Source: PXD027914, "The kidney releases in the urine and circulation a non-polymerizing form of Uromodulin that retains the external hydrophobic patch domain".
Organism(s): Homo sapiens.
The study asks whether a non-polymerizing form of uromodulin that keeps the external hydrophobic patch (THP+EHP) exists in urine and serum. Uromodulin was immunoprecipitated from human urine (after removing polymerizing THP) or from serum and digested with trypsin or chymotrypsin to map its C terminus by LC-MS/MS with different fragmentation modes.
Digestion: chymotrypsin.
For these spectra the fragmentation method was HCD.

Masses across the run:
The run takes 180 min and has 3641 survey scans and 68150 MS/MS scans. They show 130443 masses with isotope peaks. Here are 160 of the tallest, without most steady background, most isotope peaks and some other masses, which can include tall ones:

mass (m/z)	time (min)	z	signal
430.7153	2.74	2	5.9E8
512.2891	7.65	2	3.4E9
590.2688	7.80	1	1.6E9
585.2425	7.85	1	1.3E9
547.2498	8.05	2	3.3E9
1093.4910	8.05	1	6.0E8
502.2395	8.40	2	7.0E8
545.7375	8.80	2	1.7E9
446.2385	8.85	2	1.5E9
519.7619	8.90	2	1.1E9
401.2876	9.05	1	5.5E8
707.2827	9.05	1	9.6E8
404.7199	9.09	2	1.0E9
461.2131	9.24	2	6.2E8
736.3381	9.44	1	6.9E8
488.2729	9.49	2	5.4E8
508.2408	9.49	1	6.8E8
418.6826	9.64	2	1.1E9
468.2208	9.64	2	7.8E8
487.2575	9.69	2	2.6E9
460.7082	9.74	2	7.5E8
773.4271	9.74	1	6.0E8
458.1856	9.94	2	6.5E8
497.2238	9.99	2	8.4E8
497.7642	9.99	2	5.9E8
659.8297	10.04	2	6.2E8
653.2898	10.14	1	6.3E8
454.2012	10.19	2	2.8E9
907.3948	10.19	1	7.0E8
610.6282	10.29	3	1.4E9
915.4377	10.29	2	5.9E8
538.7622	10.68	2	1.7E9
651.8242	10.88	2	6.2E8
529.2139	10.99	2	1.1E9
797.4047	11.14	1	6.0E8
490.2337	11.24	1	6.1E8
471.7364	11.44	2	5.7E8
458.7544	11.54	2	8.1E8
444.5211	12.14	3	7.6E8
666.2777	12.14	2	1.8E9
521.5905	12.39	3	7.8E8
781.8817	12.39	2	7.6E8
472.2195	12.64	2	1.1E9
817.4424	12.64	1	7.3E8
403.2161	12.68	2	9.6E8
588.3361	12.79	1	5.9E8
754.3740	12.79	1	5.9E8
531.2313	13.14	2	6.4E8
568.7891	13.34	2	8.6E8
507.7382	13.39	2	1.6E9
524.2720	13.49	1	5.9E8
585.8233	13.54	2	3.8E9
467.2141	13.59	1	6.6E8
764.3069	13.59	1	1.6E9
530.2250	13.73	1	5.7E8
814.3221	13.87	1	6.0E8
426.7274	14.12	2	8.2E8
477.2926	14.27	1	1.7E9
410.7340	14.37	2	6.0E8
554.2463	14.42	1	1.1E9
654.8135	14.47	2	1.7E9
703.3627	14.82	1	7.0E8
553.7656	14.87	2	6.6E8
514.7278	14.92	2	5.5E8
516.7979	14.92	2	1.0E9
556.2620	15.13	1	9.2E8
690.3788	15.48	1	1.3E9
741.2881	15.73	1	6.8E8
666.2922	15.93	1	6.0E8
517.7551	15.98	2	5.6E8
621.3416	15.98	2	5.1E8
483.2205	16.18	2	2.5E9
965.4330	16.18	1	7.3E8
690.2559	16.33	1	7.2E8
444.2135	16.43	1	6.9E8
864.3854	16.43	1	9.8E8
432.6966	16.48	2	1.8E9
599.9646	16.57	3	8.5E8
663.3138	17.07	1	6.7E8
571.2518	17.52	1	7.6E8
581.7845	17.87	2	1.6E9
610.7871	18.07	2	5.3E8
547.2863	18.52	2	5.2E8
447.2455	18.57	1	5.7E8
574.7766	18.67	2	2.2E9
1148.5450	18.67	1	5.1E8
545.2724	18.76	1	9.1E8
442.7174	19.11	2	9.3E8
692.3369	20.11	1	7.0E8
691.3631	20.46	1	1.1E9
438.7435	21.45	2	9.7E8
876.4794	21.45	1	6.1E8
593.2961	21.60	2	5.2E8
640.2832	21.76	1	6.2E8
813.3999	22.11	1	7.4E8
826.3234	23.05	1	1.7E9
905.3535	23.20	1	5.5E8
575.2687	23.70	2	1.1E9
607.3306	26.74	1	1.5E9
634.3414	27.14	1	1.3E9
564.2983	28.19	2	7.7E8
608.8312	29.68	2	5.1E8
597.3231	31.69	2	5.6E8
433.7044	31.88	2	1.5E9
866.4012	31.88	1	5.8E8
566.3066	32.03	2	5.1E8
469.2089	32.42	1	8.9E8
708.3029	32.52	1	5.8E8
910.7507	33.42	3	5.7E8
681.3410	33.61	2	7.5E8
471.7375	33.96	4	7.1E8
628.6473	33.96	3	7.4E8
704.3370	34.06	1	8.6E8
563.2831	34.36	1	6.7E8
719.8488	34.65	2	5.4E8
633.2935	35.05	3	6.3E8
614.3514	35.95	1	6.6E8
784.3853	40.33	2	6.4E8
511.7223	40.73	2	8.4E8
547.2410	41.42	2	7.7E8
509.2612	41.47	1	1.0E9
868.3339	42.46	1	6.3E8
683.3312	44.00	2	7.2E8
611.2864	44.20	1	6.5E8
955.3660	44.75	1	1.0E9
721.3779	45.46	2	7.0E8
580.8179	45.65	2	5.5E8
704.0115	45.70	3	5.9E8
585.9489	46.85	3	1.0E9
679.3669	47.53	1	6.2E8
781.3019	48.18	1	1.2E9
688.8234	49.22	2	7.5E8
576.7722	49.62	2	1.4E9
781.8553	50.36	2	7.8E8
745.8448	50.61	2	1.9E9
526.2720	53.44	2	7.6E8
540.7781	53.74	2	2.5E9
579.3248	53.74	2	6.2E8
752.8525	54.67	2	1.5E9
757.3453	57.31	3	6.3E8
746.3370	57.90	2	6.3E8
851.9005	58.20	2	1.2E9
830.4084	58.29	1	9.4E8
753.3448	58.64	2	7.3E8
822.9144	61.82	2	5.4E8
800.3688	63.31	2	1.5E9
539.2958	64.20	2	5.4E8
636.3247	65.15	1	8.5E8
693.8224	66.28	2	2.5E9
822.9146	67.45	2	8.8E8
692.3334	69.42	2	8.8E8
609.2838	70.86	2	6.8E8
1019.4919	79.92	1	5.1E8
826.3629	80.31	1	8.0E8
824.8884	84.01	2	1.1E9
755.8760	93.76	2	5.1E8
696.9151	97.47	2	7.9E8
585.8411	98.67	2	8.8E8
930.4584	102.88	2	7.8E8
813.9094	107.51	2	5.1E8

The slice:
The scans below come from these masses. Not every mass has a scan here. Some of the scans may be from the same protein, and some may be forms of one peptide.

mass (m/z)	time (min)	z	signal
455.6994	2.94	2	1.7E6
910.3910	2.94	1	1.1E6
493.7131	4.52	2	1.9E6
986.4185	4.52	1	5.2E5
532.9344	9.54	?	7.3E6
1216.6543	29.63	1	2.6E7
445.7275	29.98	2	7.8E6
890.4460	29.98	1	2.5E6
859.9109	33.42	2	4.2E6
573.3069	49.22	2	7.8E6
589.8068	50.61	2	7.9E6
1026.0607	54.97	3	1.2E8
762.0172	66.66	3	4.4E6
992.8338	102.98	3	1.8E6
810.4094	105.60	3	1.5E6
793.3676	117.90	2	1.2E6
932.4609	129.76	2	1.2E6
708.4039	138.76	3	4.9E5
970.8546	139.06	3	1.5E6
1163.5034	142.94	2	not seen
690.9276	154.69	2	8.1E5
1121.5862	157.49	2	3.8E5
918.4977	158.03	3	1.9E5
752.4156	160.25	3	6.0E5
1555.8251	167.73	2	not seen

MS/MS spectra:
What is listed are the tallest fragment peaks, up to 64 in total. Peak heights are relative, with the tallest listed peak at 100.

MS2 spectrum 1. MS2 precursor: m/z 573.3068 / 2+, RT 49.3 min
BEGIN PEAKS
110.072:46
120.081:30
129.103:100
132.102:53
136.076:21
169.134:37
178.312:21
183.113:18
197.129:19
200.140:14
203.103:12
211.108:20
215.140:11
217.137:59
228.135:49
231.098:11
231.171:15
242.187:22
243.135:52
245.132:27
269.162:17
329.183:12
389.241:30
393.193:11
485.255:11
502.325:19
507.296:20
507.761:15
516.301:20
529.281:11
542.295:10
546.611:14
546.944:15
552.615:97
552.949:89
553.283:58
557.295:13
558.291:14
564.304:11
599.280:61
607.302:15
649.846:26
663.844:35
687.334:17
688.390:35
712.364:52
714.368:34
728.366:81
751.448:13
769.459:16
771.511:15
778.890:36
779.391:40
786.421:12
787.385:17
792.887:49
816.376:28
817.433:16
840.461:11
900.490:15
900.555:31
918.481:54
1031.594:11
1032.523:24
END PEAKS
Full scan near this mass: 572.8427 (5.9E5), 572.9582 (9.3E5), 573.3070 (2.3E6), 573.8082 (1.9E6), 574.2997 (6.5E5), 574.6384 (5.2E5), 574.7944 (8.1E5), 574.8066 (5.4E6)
Fragment ions: y1 +L 132.102, y3 +KE 389.241, y4 +L 502.325, y6 +GE 688.390, y7 +E 817.433, y8 +T 918.481, y9 +N 1032.523, b2 +LN 228.135, b3 +T 329.183, b9++ 507.761, y2-H2O 243.135, b2-NH3 211.108, a2 200.140, p-H2O++ 564.304
Leading candidate: LNTEGELKEL - 0.99
Source protein: Thyrotropin-releasing hormone-degrading ectoenzyme (TRHDE, Q9UKU6)

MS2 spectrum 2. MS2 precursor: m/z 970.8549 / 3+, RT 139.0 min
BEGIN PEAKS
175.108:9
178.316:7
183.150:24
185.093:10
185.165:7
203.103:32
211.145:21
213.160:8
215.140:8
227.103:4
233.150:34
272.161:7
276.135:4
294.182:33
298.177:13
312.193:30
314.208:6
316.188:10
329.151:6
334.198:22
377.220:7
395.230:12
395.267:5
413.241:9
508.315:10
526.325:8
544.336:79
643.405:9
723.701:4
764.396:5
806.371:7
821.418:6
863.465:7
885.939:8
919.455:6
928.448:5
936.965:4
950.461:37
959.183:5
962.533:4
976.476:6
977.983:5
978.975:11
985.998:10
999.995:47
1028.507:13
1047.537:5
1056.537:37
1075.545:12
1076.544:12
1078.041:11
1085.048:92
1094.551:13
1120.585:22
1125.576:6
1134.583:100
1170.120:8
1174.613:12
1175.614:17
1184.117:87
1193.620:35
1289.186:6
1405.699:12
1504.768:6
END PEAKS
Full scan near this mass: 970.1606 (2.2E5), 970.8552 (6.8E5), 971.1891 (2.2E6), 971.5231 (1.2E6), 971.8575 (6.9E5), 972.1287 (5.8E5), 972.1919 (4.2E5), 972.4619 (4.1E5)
Fragment ions: y2 +TL 233.150, y3 +T 334.198, y5 +PI 544.336, y6 +V 643.405, b2 +LV 213.160, b3 +T 314.208, b10 1094.551, b11 +V 1193.620, b13 +PD 1405.699, b14 +V 1504.768, b15++ +H 821.418, b16++ +E 885.939, b17++ +E 950.461, b18++ +V 999.995, b19++ +L 1056.537, b20++ +G 1085.048, b21++ +V 1134.583, b22++ +V 1184.117, b24++ +PI 1289.186, y2-H2O 215.140, y3-H2O 316.188, y5-H2O 526.325, b4-H2O 395.267, b10-H2O 1076.544, b11-H2O 1175.614, b19-H2O++ 1047.537, b21-H2O++ 1125.576, a2 185.165, internal TT-CO 175.108, internal PI-CO 183.150, internal TT-H2O 185.093, internal TT 203.103, internal PI 211.145, internal PIT-H2O 294.182, internal PIT 312.193, internal PITT 413.241
Leading candidate: LVTVQDTEAHVPDVHEEVLGVVPITTL - 0.99
Source protein: Major vault protein (MVP, Q14764)

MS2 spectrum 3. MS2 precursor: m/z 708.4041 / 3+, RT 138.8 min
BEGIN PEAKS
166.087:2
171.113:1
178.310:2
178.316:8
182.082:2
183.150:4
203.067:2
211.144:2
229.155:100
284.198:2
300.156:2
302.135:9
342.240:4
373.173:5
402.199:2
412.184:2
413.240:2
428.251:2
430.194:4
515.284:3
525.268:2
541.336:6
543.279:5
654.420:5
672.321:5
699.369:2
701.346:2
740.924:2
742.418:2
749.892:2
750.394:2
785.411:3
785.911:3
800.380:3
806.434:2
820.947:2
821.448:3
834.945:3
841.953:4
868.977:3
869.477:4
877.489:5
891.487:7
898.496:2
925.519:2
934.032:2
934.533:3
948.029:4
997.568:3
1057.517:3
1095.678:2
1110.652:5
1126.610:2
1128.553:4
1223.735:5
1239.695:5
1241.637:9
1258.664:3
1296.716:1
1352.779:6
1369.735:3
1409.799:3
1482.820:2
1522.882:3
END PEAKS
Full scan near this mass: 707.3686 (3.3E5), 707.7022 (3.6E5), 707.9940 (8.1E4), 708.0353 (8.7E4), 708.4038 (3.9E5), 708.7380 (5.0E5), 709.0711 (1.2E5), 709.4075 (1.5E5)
Fragment ions: y2 +PI 229.155, y3 +L 342.240, b2 +SD 203.067, b3 +V 302.135, b4 +A 373.173, b5 +G 430.194, b6 +L 543.279, b7 +E 672.321, b9 +GA 800.380, b11 +KE 1057.517, b12 +A 1128.553, b13 +L 1241.637, b14 +K 1369.735, b15++ +E 749.892, b16++ +A 785.411, b17++ +V 834.945, b18++ +I 891.487, b19++ +L 948.029, y2-H2O 211.144, b5-H2O 412.184, b6-H2O 525.268, a5 402.199, a6 515.284, internal VA 171.113, internal AVI 284.198, internal GLE 300.156, internal EAVI 413.240, internal KEAV 428.251, b15++ isotope 750.394, b16++ isotope 785.911
Leading candidate: SDVAGLEGAKEALKEAVILPI - 0.99
Source protein: Vacuolar protein sorting-associated protein 4B (VPS4B, O75351)

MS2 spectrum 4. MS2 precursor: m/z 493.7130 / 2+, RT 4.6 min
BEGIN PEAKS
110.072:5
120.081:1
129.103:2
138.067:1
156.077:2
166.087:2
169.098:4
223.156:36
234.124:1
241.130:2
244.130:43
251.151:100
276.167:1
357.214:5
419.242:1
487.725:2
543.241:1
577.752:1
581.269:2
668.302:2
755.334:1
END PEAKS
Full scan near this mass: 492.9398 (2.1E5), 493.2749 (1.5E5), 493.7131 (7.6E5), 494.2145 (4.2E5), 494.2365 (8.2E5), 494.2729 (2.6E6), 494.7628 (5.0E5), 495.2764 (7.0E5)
Fragment ions: y5 581.269, y6 +S 668.302, y7 +S 755.334
Leading candidate: SGSSSGADRY - 0.90
Source protein: Immunoglobulin lambda variable 4-60 (IGLV4-60, A0A075B6I1)

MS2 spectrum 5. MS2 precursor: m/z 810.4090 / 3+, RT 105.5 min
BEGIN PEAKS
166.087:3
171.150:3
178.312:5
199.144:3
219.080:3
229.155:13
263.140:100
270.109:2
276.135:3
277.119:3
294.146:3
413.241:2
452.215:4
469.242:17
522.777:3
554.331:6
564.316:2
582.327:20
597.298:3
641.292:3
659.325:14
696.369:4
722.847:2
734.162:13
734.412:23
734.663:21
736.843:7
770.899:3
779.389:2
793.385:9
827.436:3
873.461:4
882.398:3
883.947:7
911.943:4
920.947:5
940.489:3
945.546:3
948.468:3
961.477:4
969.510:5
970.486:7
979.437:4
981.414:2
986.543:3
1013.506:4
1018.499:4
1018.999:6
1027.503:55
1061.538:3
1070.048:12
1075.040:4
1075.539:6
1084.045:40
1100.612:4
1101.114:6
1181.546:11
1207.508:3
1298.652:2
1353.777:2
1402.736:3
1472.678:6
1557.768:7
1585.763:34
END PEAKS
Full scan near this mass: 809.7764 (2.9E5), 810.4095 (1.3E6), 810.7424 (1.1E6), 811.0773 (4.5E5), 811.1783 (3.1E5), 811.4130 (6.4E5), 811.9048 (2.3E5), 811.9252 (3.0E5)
Fragment ions: nothing assigned
Leading candidate: unassigned

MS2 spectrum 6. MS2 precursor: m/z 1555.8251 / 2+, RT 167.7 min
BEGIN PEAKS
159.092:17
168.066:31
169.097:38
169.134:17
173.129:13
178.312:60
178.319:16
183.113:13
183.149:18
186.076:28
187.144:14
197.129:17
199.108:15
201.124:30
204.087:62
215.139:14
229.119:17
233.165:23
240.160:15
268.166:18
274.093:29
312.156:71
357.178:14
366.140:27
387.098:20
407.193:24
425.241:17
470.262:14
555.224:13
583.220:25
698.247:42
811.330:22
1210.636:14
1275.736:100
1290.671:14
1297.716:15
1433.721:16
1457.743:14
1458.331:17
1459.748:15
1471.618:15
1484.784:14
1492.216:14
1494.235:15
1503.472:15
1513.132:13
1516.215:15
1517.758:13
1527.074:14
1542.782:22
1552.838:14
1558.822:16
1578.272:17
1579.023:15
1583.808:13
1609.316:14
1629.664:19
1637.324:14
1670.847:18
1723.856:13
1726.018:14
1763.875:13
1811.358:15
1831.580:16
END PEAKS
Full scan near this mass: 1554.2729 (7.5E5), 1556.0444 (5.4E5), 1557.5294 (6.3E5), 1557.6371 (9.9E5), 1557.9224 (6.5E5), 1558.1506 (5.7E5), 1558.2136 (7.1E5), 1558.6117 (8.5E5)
Fragment ions: nothing assigned
Leading candidate: no reliable match

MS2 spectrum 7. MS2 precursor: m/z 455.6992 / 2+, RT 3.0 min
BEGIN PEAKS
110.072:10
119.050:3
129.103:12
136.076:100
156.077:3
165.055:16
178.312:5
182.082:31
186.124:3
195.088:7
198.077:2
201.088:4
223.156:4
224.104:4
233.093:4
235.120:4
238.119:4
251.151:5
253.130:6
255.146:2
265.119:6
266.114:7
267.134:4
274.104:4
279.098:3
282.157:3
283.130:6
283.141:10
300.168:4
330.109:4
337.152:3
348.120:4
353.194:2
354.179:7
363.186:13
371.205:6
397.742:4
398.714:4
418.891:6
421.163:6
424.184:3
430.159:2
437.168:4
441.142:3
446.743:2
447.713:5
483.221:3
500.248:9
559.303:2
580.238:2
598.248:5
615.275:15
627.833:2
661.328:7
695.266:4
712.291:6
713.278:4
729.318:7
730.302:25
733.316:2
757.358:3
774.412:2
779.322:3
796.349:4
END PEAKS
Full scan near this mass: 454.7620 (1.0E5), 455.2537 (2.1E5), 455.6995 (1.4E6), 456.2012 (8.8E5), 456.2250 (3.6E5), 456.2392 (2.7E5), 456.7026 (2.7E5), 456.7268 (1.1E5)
Fragment ions: y1 +Y 182.082, y7 796.349, b3 +NGK 300.168, b4 +A 371.205, b5 +E 500.248, b6 +D 615.275, b7 +N 729.318, y2-NH3 279.098, y7-NH3 779.322, b3-H2O 282.157, b3-NH3 283.141, b4-H2O 353.194, b4-NH3 354.179, b5-NH3 483.221, b6-NH3 598.248, b7-NH3 712.291, internal GK 186.124, internal AE 201.088, internal AEDN 430.159, imm Y 136.076
Leading candidate: NGKAEDNY - 0.99

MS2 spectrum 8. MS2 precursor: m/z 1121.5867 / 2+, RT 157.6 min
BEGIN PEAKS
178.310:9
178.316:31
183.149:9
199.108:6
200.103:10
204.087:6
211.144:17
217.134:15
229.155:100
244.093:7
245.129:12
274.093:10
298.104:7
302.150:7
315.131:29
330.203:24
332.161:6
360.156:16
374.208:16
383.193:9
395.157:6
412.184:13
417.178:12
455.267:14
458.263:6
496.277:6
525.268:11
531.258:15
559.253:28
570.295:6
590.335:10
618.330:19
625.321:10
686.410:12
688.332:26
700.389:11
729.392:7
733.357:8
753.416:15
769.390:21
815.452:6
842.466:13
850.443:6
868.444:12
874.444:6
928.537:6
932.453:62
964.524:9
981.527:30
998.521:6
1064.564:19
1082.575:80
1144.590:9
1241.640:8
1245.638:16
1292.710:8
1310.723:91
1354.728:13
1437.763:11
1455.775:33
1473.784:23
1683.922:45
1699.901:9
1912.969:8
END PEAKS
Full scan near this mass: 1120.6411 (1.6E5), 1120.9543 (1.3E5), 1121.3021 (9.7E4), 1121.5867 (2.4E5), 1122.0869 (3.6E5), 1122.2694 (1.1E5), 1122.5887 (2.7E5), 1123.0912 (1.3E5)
Fragment ions: y2 +PL 229.155, y3 +T 330.203, y6 +KDI 686.410, y7 +E 815.452, y8 +L 928.537, y12 1310.723, y13 +Y 1473.784, y15 +PL 1683.922, y15++ 842.466, y17++ +PF 964.524, b2 +AQ 200.103, b3 +D 315.131, b4 +P 412.184, b5 +F 559.253, b7 +PL 769.390, b8 +Y 932.453, b17 1912.969, y2-H2O 211.144, y12-H2O 1292.710, y13-H2O 1455.775, b3-NH3 298.104, b4-NH3 395.157, a5 531.258, internal TP 199.108, internal PF-CO 217.134, internal QD 244.093, internal PF 245.129, internal DPF 360.156, internal PLY 374.208, internal PGEV 383.193, internal PFPL 455.267, internal KDIT 458.263, internal PGEVL 496.277, internal PFPLY 618.330, internal PGEVLE 625.321
Leading candidate: AQDPFPLYPGEVLEKDITPL - 0.99
Source protein: Major vault protein (MVP, Q14764)

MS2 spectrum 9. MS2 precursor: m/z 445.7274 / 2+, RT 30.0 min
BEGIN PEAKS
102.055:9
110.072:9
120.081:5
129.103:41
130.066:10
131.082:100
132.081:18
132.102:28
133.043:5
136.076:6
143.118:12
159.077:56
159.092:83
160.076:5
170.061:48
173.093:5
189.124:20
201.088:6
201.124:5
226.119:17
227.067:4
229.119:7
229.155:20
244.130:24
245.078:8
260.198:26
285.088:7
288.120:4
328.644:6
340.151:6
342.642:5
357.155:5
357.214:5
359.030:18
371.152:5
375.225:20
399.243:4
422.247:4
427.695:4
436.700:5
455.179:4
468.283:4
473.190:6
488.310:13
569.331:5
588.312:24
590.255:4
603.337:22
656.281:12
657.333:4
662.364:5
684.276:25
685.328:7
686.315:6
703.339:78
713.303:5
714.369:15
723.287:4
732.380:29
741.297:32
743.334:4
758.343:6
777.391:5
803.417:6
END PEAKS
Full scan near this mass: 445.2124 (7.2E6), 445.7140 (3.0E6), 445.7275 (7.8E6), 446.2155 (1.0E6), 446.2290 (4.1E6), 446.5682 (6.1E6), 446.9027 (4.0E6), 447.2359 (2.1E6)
Fragment ions: y1 +L 132.102, y2 +K 260.198, y3 +D 375.225, y4 +L 488.310, y5 +D 603.337, y6 +E 732.380, y7 +A 803.417, b2 +SA 159.077, b3 +E 288.120, y3-H2O 357.214, y6-H2O 714.369, a2 131.082, internal EDLD 473.190, imm E 102.055
Leading candidate: SAEDLDKL - 0.90

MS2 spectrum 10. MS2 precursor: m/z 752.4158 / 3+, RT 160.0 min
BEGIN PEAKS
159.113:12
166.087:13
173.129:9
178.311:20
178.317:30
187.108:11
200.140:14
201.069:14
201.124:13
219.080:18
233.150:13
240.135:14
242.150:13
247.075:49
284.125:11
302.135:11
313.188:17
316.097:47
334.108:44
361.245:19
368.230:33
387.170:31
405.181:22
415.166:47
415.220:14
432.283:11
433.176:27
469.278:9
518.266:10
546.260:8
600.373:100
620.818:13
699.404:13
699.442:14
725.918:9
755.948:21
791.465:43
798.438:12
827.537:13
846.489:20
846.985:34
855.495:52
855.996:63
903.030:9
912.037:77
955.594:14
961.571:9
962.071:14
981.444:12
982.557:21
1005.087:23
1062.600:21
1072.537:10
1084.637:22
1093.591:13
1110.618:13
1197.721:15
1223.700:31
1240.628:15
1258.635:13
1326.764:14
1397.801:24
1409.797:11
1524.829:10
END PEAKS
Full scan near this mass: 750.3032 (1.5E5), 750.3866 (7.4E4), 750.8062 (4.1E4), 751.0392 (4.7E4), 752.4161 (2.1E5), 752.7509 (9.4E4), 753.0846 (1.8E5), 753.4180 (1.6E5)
Fragment ions: nothing assigned
Leading candidate: no confident match

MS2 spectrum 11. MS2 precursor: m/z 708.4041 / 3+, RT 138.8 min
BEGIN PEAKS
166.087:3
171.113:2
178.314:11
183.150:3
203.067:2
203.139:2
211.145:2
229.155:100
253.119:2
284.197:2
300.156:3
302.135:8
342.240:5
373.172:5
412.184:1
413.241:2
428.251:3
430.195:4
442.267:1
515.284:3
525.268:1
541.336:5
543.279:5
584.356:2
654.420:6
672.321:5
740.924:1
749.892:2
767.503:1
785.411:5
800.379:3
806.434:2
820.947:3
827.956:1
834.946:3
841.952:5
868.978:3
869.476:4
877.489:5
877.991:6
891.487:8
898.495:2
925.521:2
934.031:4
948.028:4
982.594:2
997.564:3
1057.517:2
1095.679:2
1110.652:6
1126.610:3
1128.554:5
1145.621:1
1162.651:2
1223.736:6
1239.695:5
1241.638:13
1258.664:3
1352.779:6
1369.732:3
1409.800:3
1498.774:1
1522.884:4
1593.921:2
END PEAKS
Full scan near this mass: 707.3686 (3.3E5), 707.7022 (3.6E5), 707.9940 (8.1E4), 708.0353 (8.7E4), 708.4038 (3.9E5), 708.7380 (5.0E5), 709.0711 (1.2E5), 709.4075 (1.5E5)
The same precursor as scan 3 and at about the same time. Recurring here: scan 3's b14, b15++, b16++, b17++, b18++, b19++, y2 and y3.
Fragment ions: y2 +PI 229.155, y3 +L 342.240, b2 +SD 203.067, b3 +V 302.135, b4 +A 373.172, b5 +G 430.195, b6 +L 543.279, b7 +E 672.321, b9 +GA 800.379, b11 +KE 1057.517, b12 +A 1128.554, b13 +L 1241.638, b14 +K 1369.732, b15 +E 1498.774, b15++ 749.892, b16++ +A 785.411, b17++ +V 834.946, b18++ +I 891.487, b19++ +L 948.028, y2-H2O 211.145, b5-H2O 412.184, b6-H2O 525.268, a6 515.284, internal VA 171.113, internal AVI 284.197, internal GLE 300.156, internal EAVI 413.241, internal KEAV 428.251, internal KEAL 442.267
Leading candidate: SDVAGLEGAKEALKEAVILPI - 0.99
Source protein: Vacuolar protein sorting-associated protein 4B (VPS4B, O75351)

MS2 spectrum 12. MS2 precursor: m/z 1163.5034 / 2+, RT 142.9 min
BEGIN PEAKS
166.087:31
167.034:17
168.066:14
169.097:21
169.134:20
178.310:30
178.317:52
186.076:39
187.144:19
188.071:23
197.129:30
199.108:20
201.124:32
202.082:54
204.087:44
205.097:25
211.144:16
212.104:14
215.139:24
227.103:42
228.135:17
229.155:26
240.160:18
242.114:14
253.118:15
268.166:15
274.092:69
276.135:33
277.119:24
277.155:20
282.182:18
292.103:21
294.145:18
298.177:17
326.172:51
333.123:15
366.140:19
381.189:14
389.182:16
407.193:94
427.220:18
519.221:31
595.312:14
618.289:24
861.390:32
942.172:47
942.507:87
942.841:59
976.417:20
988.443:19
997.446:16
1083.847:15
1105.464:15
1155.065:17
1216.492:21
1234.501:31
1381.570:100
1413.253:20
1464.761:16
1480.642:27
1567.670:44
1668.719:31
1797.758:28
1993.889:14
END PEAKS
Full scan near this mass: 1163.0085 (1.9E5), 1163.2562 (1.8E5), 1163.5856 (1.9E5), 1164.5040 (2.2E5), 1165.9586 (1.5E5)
Fragment ions: y1 +F 166.087, y4 +TDH 519.221, y5 +V 618.289, y7 +GW 861.390, y8 +D 976.417, y9 +E 1105.464, y10 +E 1234.501, y11 +F 1381.570, y12 +V 1480.642, y13 +S 1567.670, y14 +T 1668.719, y15 +E 1797.758, y17 +PV 1993.889, y17++ 997.446, b2 +SN 202.082, b3 +M 333.123, y10-H2O 1216.492, y17-H2O++ 988.443, internal PVE 326.172, internal PVET 427.220
Leading candidate: SNMPVETSVFEEDGWVTDHF - 0.99
Source protein: Thyrotropin-releasing hormone-degrading ectoenzyme (TRHDE, Q9UKU6)

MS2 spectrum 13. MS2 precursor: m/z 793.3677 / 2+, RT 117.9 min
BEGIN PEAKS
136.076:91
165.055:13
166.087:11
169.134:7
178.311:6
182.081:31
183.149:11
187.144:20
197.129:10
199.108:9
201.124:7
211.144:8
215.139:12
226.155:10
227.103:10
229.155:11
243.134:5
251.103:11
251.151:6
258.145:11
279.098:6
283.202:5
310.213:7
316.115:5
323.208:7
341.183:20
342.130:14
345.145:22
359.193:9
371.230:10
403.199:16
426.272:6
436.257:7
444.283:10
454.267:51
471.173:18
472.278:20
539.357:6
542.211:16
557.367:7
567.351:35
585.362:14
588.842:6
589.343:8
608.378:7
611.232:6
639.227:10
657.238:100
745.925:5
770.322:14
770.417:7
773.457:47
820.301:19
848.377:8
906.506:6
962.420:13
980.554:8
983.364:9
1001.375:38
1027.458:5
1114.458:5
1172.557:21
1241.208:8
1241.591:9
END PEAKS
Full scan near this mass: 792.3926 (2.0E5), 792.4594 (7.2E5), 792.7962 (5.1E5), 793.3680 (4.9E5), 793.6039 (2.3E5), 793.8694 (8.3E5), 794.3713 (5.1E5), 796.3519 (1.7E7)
Fragment ions: nothing assigned
Leading candidate: no confident match

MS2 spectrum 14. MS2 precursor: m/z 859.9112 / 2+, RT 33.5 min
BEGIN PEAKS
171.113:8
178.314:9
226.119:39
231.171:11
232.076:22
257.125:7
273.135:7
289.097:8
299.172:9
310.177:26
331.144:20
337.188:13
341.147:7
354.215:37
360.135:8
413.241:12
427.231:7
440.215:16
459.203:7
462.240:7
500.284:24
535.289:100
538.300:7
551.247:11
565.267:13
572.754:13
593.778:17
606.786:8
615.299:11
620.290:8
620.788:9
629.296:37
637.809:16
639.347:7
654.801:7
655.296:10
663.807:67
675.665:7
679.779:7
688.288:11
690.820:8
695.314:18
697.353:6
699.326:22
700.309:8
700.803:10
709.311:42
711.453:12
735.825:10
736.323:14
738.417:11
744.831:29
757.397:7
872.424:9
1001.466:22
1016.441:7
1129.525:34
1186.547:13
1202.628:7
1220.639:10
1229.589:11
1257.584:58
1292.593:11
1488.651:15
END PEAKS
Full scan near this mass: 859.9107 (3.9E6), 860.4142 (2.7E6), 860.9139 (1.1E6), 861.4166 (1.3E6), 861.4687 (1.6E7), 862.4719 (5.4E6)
Fragment ions: y2 +VL 231.171, y4 +C[Carbamidomethyl]A 462.240, y12 1292.593, b2 +IG 171.113, b3 +Q 299.172, b4 +Q 427.231, b7 +SSR 757.397, b8 +D 872.424, b9 +E 1001.466, b10 +Q 1129.525, b10++ 565.267, b11 +G 1186.547, b11++ 593.778, b12 +A 1257.584, b12++ 629.296, b13++ +C[Carbamidomethyl] 709.311, b14 +A 1488.651, b14++ 744.831, b12-H2O++ 620.290, b12-NH3++ 620.788, b13-H2O++ 700.309, b13-NH3++ 700.803, b14-H2O++ 735.825, b14-NH3++ 736.323, a12 1229.589, internal QGA 257.125, internal GAC[Carbamidomethyl] 289.097, internal C[Carbamidomethyl]AV 331.144, internal GAC[Carbamidomethyl]A 360.135
Leading candidate: IGQQSSRDEQGAC[Carbamidomethyl]AVL - 0.99
Source protein: Macrophage-capping protein (CAPG, P40121)

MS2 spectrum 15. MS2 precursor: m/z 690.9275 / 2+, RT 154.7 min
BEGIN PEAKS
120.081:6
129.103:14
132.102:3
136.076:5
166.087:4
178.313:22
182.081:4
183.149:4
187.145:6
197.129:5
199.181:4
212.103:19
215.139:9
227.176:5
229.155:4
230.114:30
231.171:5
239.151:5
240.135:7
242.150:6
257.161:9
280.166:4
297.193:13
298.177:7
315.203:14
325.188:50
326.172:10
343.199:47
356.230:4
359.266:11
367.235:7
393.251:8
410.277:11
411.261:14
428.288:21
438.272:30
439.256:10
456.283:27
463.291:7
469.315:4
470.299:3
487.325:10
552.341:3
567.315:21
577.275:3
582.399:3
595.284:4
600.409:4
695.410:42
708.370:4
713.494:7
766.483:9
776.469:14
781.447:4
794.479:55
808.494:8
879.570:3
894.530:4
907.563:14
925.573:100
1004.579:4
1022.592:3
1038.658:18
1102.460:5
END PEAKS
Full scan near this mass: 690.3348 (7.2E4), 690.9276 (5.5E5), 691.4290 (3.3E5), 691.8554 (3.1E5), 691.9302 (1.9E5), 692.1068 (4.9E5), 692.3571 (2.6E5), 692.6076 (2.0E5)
Fragment ions: y1 +L 132.102, y2 +V 231.171, y3 +K 359.266, y4 +Q 487.325, y5 +I 600.409, y6 +L 713.494, y8 +PD 925.573, y8++ 463.291, y9 +L 1038.658, b3 +GAT 230.114, b4 +L 343.199, b5 +L 456.283, b8 +PDL 781.447, b9 +I 894.530, b10 +Q 1022.592, y4-H2O 469.315, y4-NH3 470.299, y8-H2O 907.563, b3-H2O 212.103, b4-H2O 325.188, b5-H2O 438.272, b10-H2O 1004.579, a4 315.203, a5 428.288, internal TL-CO 187.145, internal TL-H2O 197.129, internal LL-CO 199.181, internal TL 215.139, internal LL 227.176, internal IQ 242.150, internal QK 257.161, internal LPD 326.172, internal QKV 356.230, internal LLPD 439.256, internal PDLIQ 567.315, internal PDLIQK 695.410
Leading candidate: GATLLPDLIQKVL - 0.99
Source protein: Puromycin-sensitive aminopeptidase (NPEPPS, P55786)

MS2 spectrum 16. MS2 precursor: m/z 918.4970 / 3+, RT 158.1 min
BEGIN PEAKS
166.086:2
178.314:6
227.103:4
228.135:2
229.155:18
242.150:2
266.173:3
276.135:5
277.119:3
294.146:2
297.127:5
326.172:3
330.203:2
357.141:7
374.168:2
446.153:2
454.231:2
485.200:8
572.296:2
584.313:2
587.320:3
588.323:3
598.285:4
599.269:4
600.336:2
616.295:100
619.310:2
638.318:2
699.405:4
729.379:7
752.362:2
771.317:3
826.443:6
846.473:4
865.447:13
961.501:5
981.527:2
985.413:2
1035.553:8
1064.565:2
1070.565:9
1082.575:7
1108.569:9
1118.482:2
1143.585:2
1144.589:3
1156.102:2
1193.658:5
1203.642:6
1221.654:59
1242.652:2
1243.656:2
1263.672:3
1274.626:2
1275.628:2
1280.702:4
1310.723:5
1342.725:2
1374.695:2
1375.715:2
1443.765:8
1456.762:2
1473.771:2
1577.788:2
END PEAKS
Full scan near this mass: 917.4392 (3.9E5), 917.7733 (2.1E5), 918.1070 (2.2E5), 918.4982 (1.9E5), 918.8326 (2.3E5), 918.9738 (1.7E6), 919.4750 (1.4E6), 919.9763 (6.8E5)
Compared with scan 8, the neutral mass is about 511.31 Da heavier. Shared peaks include that scan's y2, y3 and y12. Shifted by that mass: scan 8's b3 to 826.443 (b7 here), b5 to 1070.565 (b9 here), b7 to 1280.702 (b11 here), b8 to 1443.765 (b12 here).
Fragment ions: y2 +PL 229.155, y3 +T 330.203, y12 1310.723, b7 826.443, b9 +PF 1070.565, b10++ +P 584.313, b11 +L 1280.702, b12 +Y 1443.765, b20++ 1156.102, y13-NH3 1456.762, b11-NH3 1263.672, b17-NH3++ 961.501, b21-H2O++ 1203.642
Leading candidate: EIRLAQDPFPLYPGEVLEKDITPL - 0.90
Source protein: Major vault protein (MVP, Q14764)

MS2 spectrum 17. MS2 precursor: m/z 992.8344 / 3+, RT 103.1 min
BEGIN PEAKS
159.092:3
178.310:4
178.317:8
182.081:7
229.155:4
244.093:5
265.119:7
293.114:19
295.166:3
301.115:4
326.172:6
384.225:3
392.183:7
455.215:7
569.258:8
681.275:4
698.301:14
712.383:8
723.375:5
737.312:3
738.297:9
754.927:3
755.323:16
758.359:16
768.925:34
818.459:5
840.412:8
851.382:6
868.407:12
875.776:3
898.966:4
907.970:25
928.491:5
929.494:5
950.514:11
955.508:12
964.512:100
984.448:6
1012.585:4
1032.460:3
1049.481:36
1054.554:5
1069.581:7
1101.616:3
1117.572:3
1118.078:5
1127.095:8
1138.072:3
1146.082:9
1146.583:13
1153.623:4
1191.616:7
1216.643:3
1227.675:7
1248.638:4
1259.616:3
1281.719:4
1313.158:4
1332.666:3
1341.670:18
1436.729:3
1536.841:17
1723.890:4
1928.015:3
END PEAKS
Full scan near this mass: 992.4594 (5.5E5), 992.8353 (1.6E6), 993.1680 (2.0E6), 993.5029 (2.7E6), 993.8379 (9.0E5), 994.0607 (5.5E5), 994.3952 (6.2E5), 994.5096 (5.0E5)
Fragment ions: y1 +Y 182.081, y2 +I 295.166, y9 1049.481, b2 +EY 293.114, b3 +V 392.183, b16++ 907.970, b17 +I 1928.015, b17++ 964.512, b19++ +PL 1069.581, b20++ +D 1127.095, b21++ +E 1191.616, b22++ +N 1248.638, b23++ +E 1313.158, b24++ +G 1341.670, y9-NH3 1032.460, b16-H2O++ 898.966, b17-H2O++ 955.508, b24-H2O++ 1332.666, a2 265.119, internal EN 244.093, internal NEG 301.115, internal PLD 326.172, internal PSAK 384.225, internal PLDE 455.215, internal PLDEN 569.258, internal PLDENE 698.301
Leading candidate: EYVPSAKVEVVEERQAIPLDENEGIY - 0.90
Source protein: Major vault protein (MVP, Q14764)

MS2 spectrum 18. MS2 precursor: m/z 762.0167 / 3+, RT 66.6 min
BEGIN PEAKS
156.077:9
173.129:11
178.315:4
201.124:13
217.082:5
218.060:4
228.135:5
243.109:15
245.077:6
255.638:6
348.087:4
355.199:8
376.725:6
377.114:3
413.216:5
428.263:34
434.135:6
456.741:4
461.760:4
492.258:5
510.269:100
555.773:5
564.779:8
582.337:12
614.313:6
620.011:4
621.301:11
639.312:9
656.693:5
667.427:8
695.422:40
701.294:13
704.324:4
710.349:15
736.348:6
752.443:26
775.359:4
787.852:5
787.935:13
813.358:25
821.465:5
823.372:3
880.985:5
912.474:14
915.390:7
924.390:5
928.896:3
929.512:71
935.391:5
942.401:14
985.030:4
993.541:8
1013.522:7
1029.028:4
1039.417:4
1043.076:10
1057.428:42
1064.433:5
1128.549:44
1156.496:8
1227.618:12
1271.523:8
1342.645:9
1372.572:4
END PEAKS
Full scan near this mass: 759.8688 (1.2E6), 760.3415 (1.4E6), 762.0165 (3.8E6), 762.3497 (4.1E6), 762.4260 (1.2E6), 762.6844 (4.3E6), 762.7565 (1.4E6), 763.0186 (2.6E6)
Fragment ions: nothing assigned
Leading candidate: no confident match

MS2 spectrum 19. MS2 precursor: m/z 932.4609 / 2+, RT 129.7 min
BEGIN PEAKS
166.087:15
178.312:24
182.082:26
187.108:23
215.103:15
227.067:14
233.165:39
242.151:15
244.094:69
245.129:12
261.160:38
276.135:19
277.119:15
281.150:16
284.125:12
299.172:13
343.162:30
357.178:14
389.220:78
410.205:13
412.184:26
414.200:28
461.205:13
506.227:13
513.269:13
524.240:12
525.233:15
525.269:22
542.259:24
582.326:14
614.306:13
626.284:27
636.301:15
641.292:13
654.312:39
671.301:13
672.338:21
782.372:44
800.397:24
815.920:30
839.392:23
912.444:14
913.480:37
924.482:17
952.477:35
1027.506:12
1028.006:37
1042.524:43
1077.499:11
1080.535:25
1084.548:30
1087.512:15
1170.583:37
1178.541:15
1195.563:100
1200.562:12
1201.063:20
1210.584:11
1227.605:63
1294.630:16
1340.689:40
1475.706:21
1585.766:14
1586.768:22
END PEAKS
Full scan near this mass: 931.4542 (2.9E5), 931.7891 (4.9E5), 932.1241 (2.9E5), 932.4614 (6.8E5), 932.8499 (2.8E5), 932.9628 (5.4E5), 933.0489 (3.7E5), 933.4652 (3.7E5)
Fragment ions: y1 +Y 182.082, y2 +V 281.150, y4 +QD 524.240, y13 1475.706, b2 +FL 261.160, b3 +Q 389.220, b6 +PGE 672.338, b7 +Q 800.397, b8 +L 913.480, b9 +E 1042.524, b10 +Q 1170.583, b11 +G 1227.605, b12 +I 1340.689, y4-H2O 506.227, y14-H2O 1585.766, b11-NH3 1210.584, a2 233.165, internal PGE 284.125, internal QGI 299.172, internal QDV 343.162, internal IQD 357.178, internal QPGE 412.184, internal GIQD 414.200, internal PGEQL 525.269, internal PGEQLE 654.312, y14-H2O isotope 1586.768
Leading candidate: FLQPGEQLEQGIQDVY - 0.99
Source protein: Major vault protein (MVP, Q14764)

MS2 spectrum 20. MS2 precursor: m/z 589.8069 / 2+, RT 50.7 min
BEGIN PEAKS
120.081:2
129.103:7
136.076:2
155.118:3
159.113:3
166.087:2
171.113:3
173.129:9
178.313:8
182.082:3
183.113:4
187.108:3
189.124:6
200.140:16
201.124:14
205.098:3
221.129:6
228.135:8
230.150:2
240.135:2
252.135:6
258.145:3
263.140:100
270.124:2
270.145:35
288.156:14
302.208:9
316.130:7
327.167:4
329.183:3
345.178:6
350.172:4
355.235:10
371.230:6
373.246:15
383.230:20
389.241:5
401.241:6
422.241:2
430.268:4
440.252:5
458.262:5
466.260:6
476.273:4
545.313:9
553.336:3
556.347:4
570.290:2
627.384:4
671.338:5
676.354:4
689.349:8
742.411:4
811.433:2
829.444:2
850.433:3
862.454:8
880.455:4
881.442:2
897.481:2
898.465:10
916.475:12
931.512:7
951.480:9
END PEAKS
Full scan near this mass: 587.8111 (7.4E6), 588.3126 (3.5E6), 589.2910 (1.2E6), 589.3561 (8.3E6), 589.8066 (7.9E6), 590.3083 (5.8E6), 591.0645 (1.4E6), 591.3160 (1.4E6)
Fragment ions: y1 +F 166.087, y2 +P 263.140, y3 +S 350.172, y8 850.433, y9 +T 951.480, b2 +NL 228.135, b3 +T 329.183, b5 +KV 556.347, b6 +A 627.384, b7 +D 742.411, b8 +S 829.444, b9 +S 916.475, b4-NH3 440.252, b8-H2O 811.433, b9-H2O 898.465, a2 200.140, imm F 120.081
Leading candidate: NLTKVADSSPF - 0.99
Source protein: Macrophage-capping protein (CAPG, P40121)

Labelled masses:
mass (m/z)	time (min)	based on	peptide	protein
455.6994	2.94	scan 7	NGKAEDNY	-
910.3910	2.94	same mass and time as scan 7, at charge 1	NGKAEDNY	-
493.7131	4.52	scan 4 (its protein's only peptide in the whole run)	SGSSSGADRY	IGLV4-60 (rests on one peptide)
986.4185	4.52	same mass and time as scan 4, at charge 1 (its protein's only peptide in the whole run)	SGSSSGADRY	IGLV4-60 (rests on one peptide)
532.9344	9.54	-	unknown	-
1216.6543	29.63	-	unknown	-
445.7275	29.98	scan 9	SAEDLDKL	-
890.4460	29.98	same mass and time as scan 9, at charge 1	SAEDLDKL	-
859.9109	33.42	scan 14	IGQQSSRDEQGAC[Carbamidomethyl]AVL	CAPG
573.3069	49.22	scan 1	LNTEGELKEL	TRHDE
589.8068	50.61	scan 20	NLTKVADSSPF	CAPG
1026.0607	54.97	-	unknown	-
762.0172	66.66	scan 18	unknown	-
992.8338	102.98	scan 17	EYVPSAKVEVVEERQAIPLDENEGIY	MVP
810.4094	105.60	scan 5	unknown	-
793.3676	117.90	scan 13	unknown	-
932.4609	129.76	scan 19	FLQPGEQLEQGIQDVY	MVP
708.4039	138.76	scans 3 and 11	SDVAGLEGAKEALKEAVILPI	VPS4B
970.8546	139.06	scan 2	LVTVQDTEAHVPDVHEEVLGVVPITTL	MVP
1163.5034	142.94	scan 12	SNMPVETSVFEEDGWVTDHF	TRHDE
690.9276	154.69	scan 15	GATLLPDLIQKVL	NPEPPS
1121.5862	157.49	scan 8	AQDPFPLYPGEVLEKDITPL	MVP
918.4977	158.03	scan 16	EIRLAQDPFPLYPGEVLEKDITPL	MVP
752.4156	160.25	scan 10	unknown	-
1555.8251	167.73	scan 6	unknown	-

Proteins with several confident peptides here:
- Scans 1 and 12: 2 peptides of Thyrotropin-releasing hormone-degrading ectoenzyme (TRHDE, Q9UKU6). These scans cover residues 347-366 and 1014-1023 of its 1069 residues.
- Scans 2, 8, 16, 17 and 19: 5 peptides of Major vault protein (MVP, Q14764). These scans cover residues 89-112, 250-276, 309-324 and 364-389 of its 893 residues.
- Scans 14 and 20: 2 peptides of Macrophage-capping protein (CAPG, P40121). These scans cover residues 65-80 and 262-272 of its 348 residues.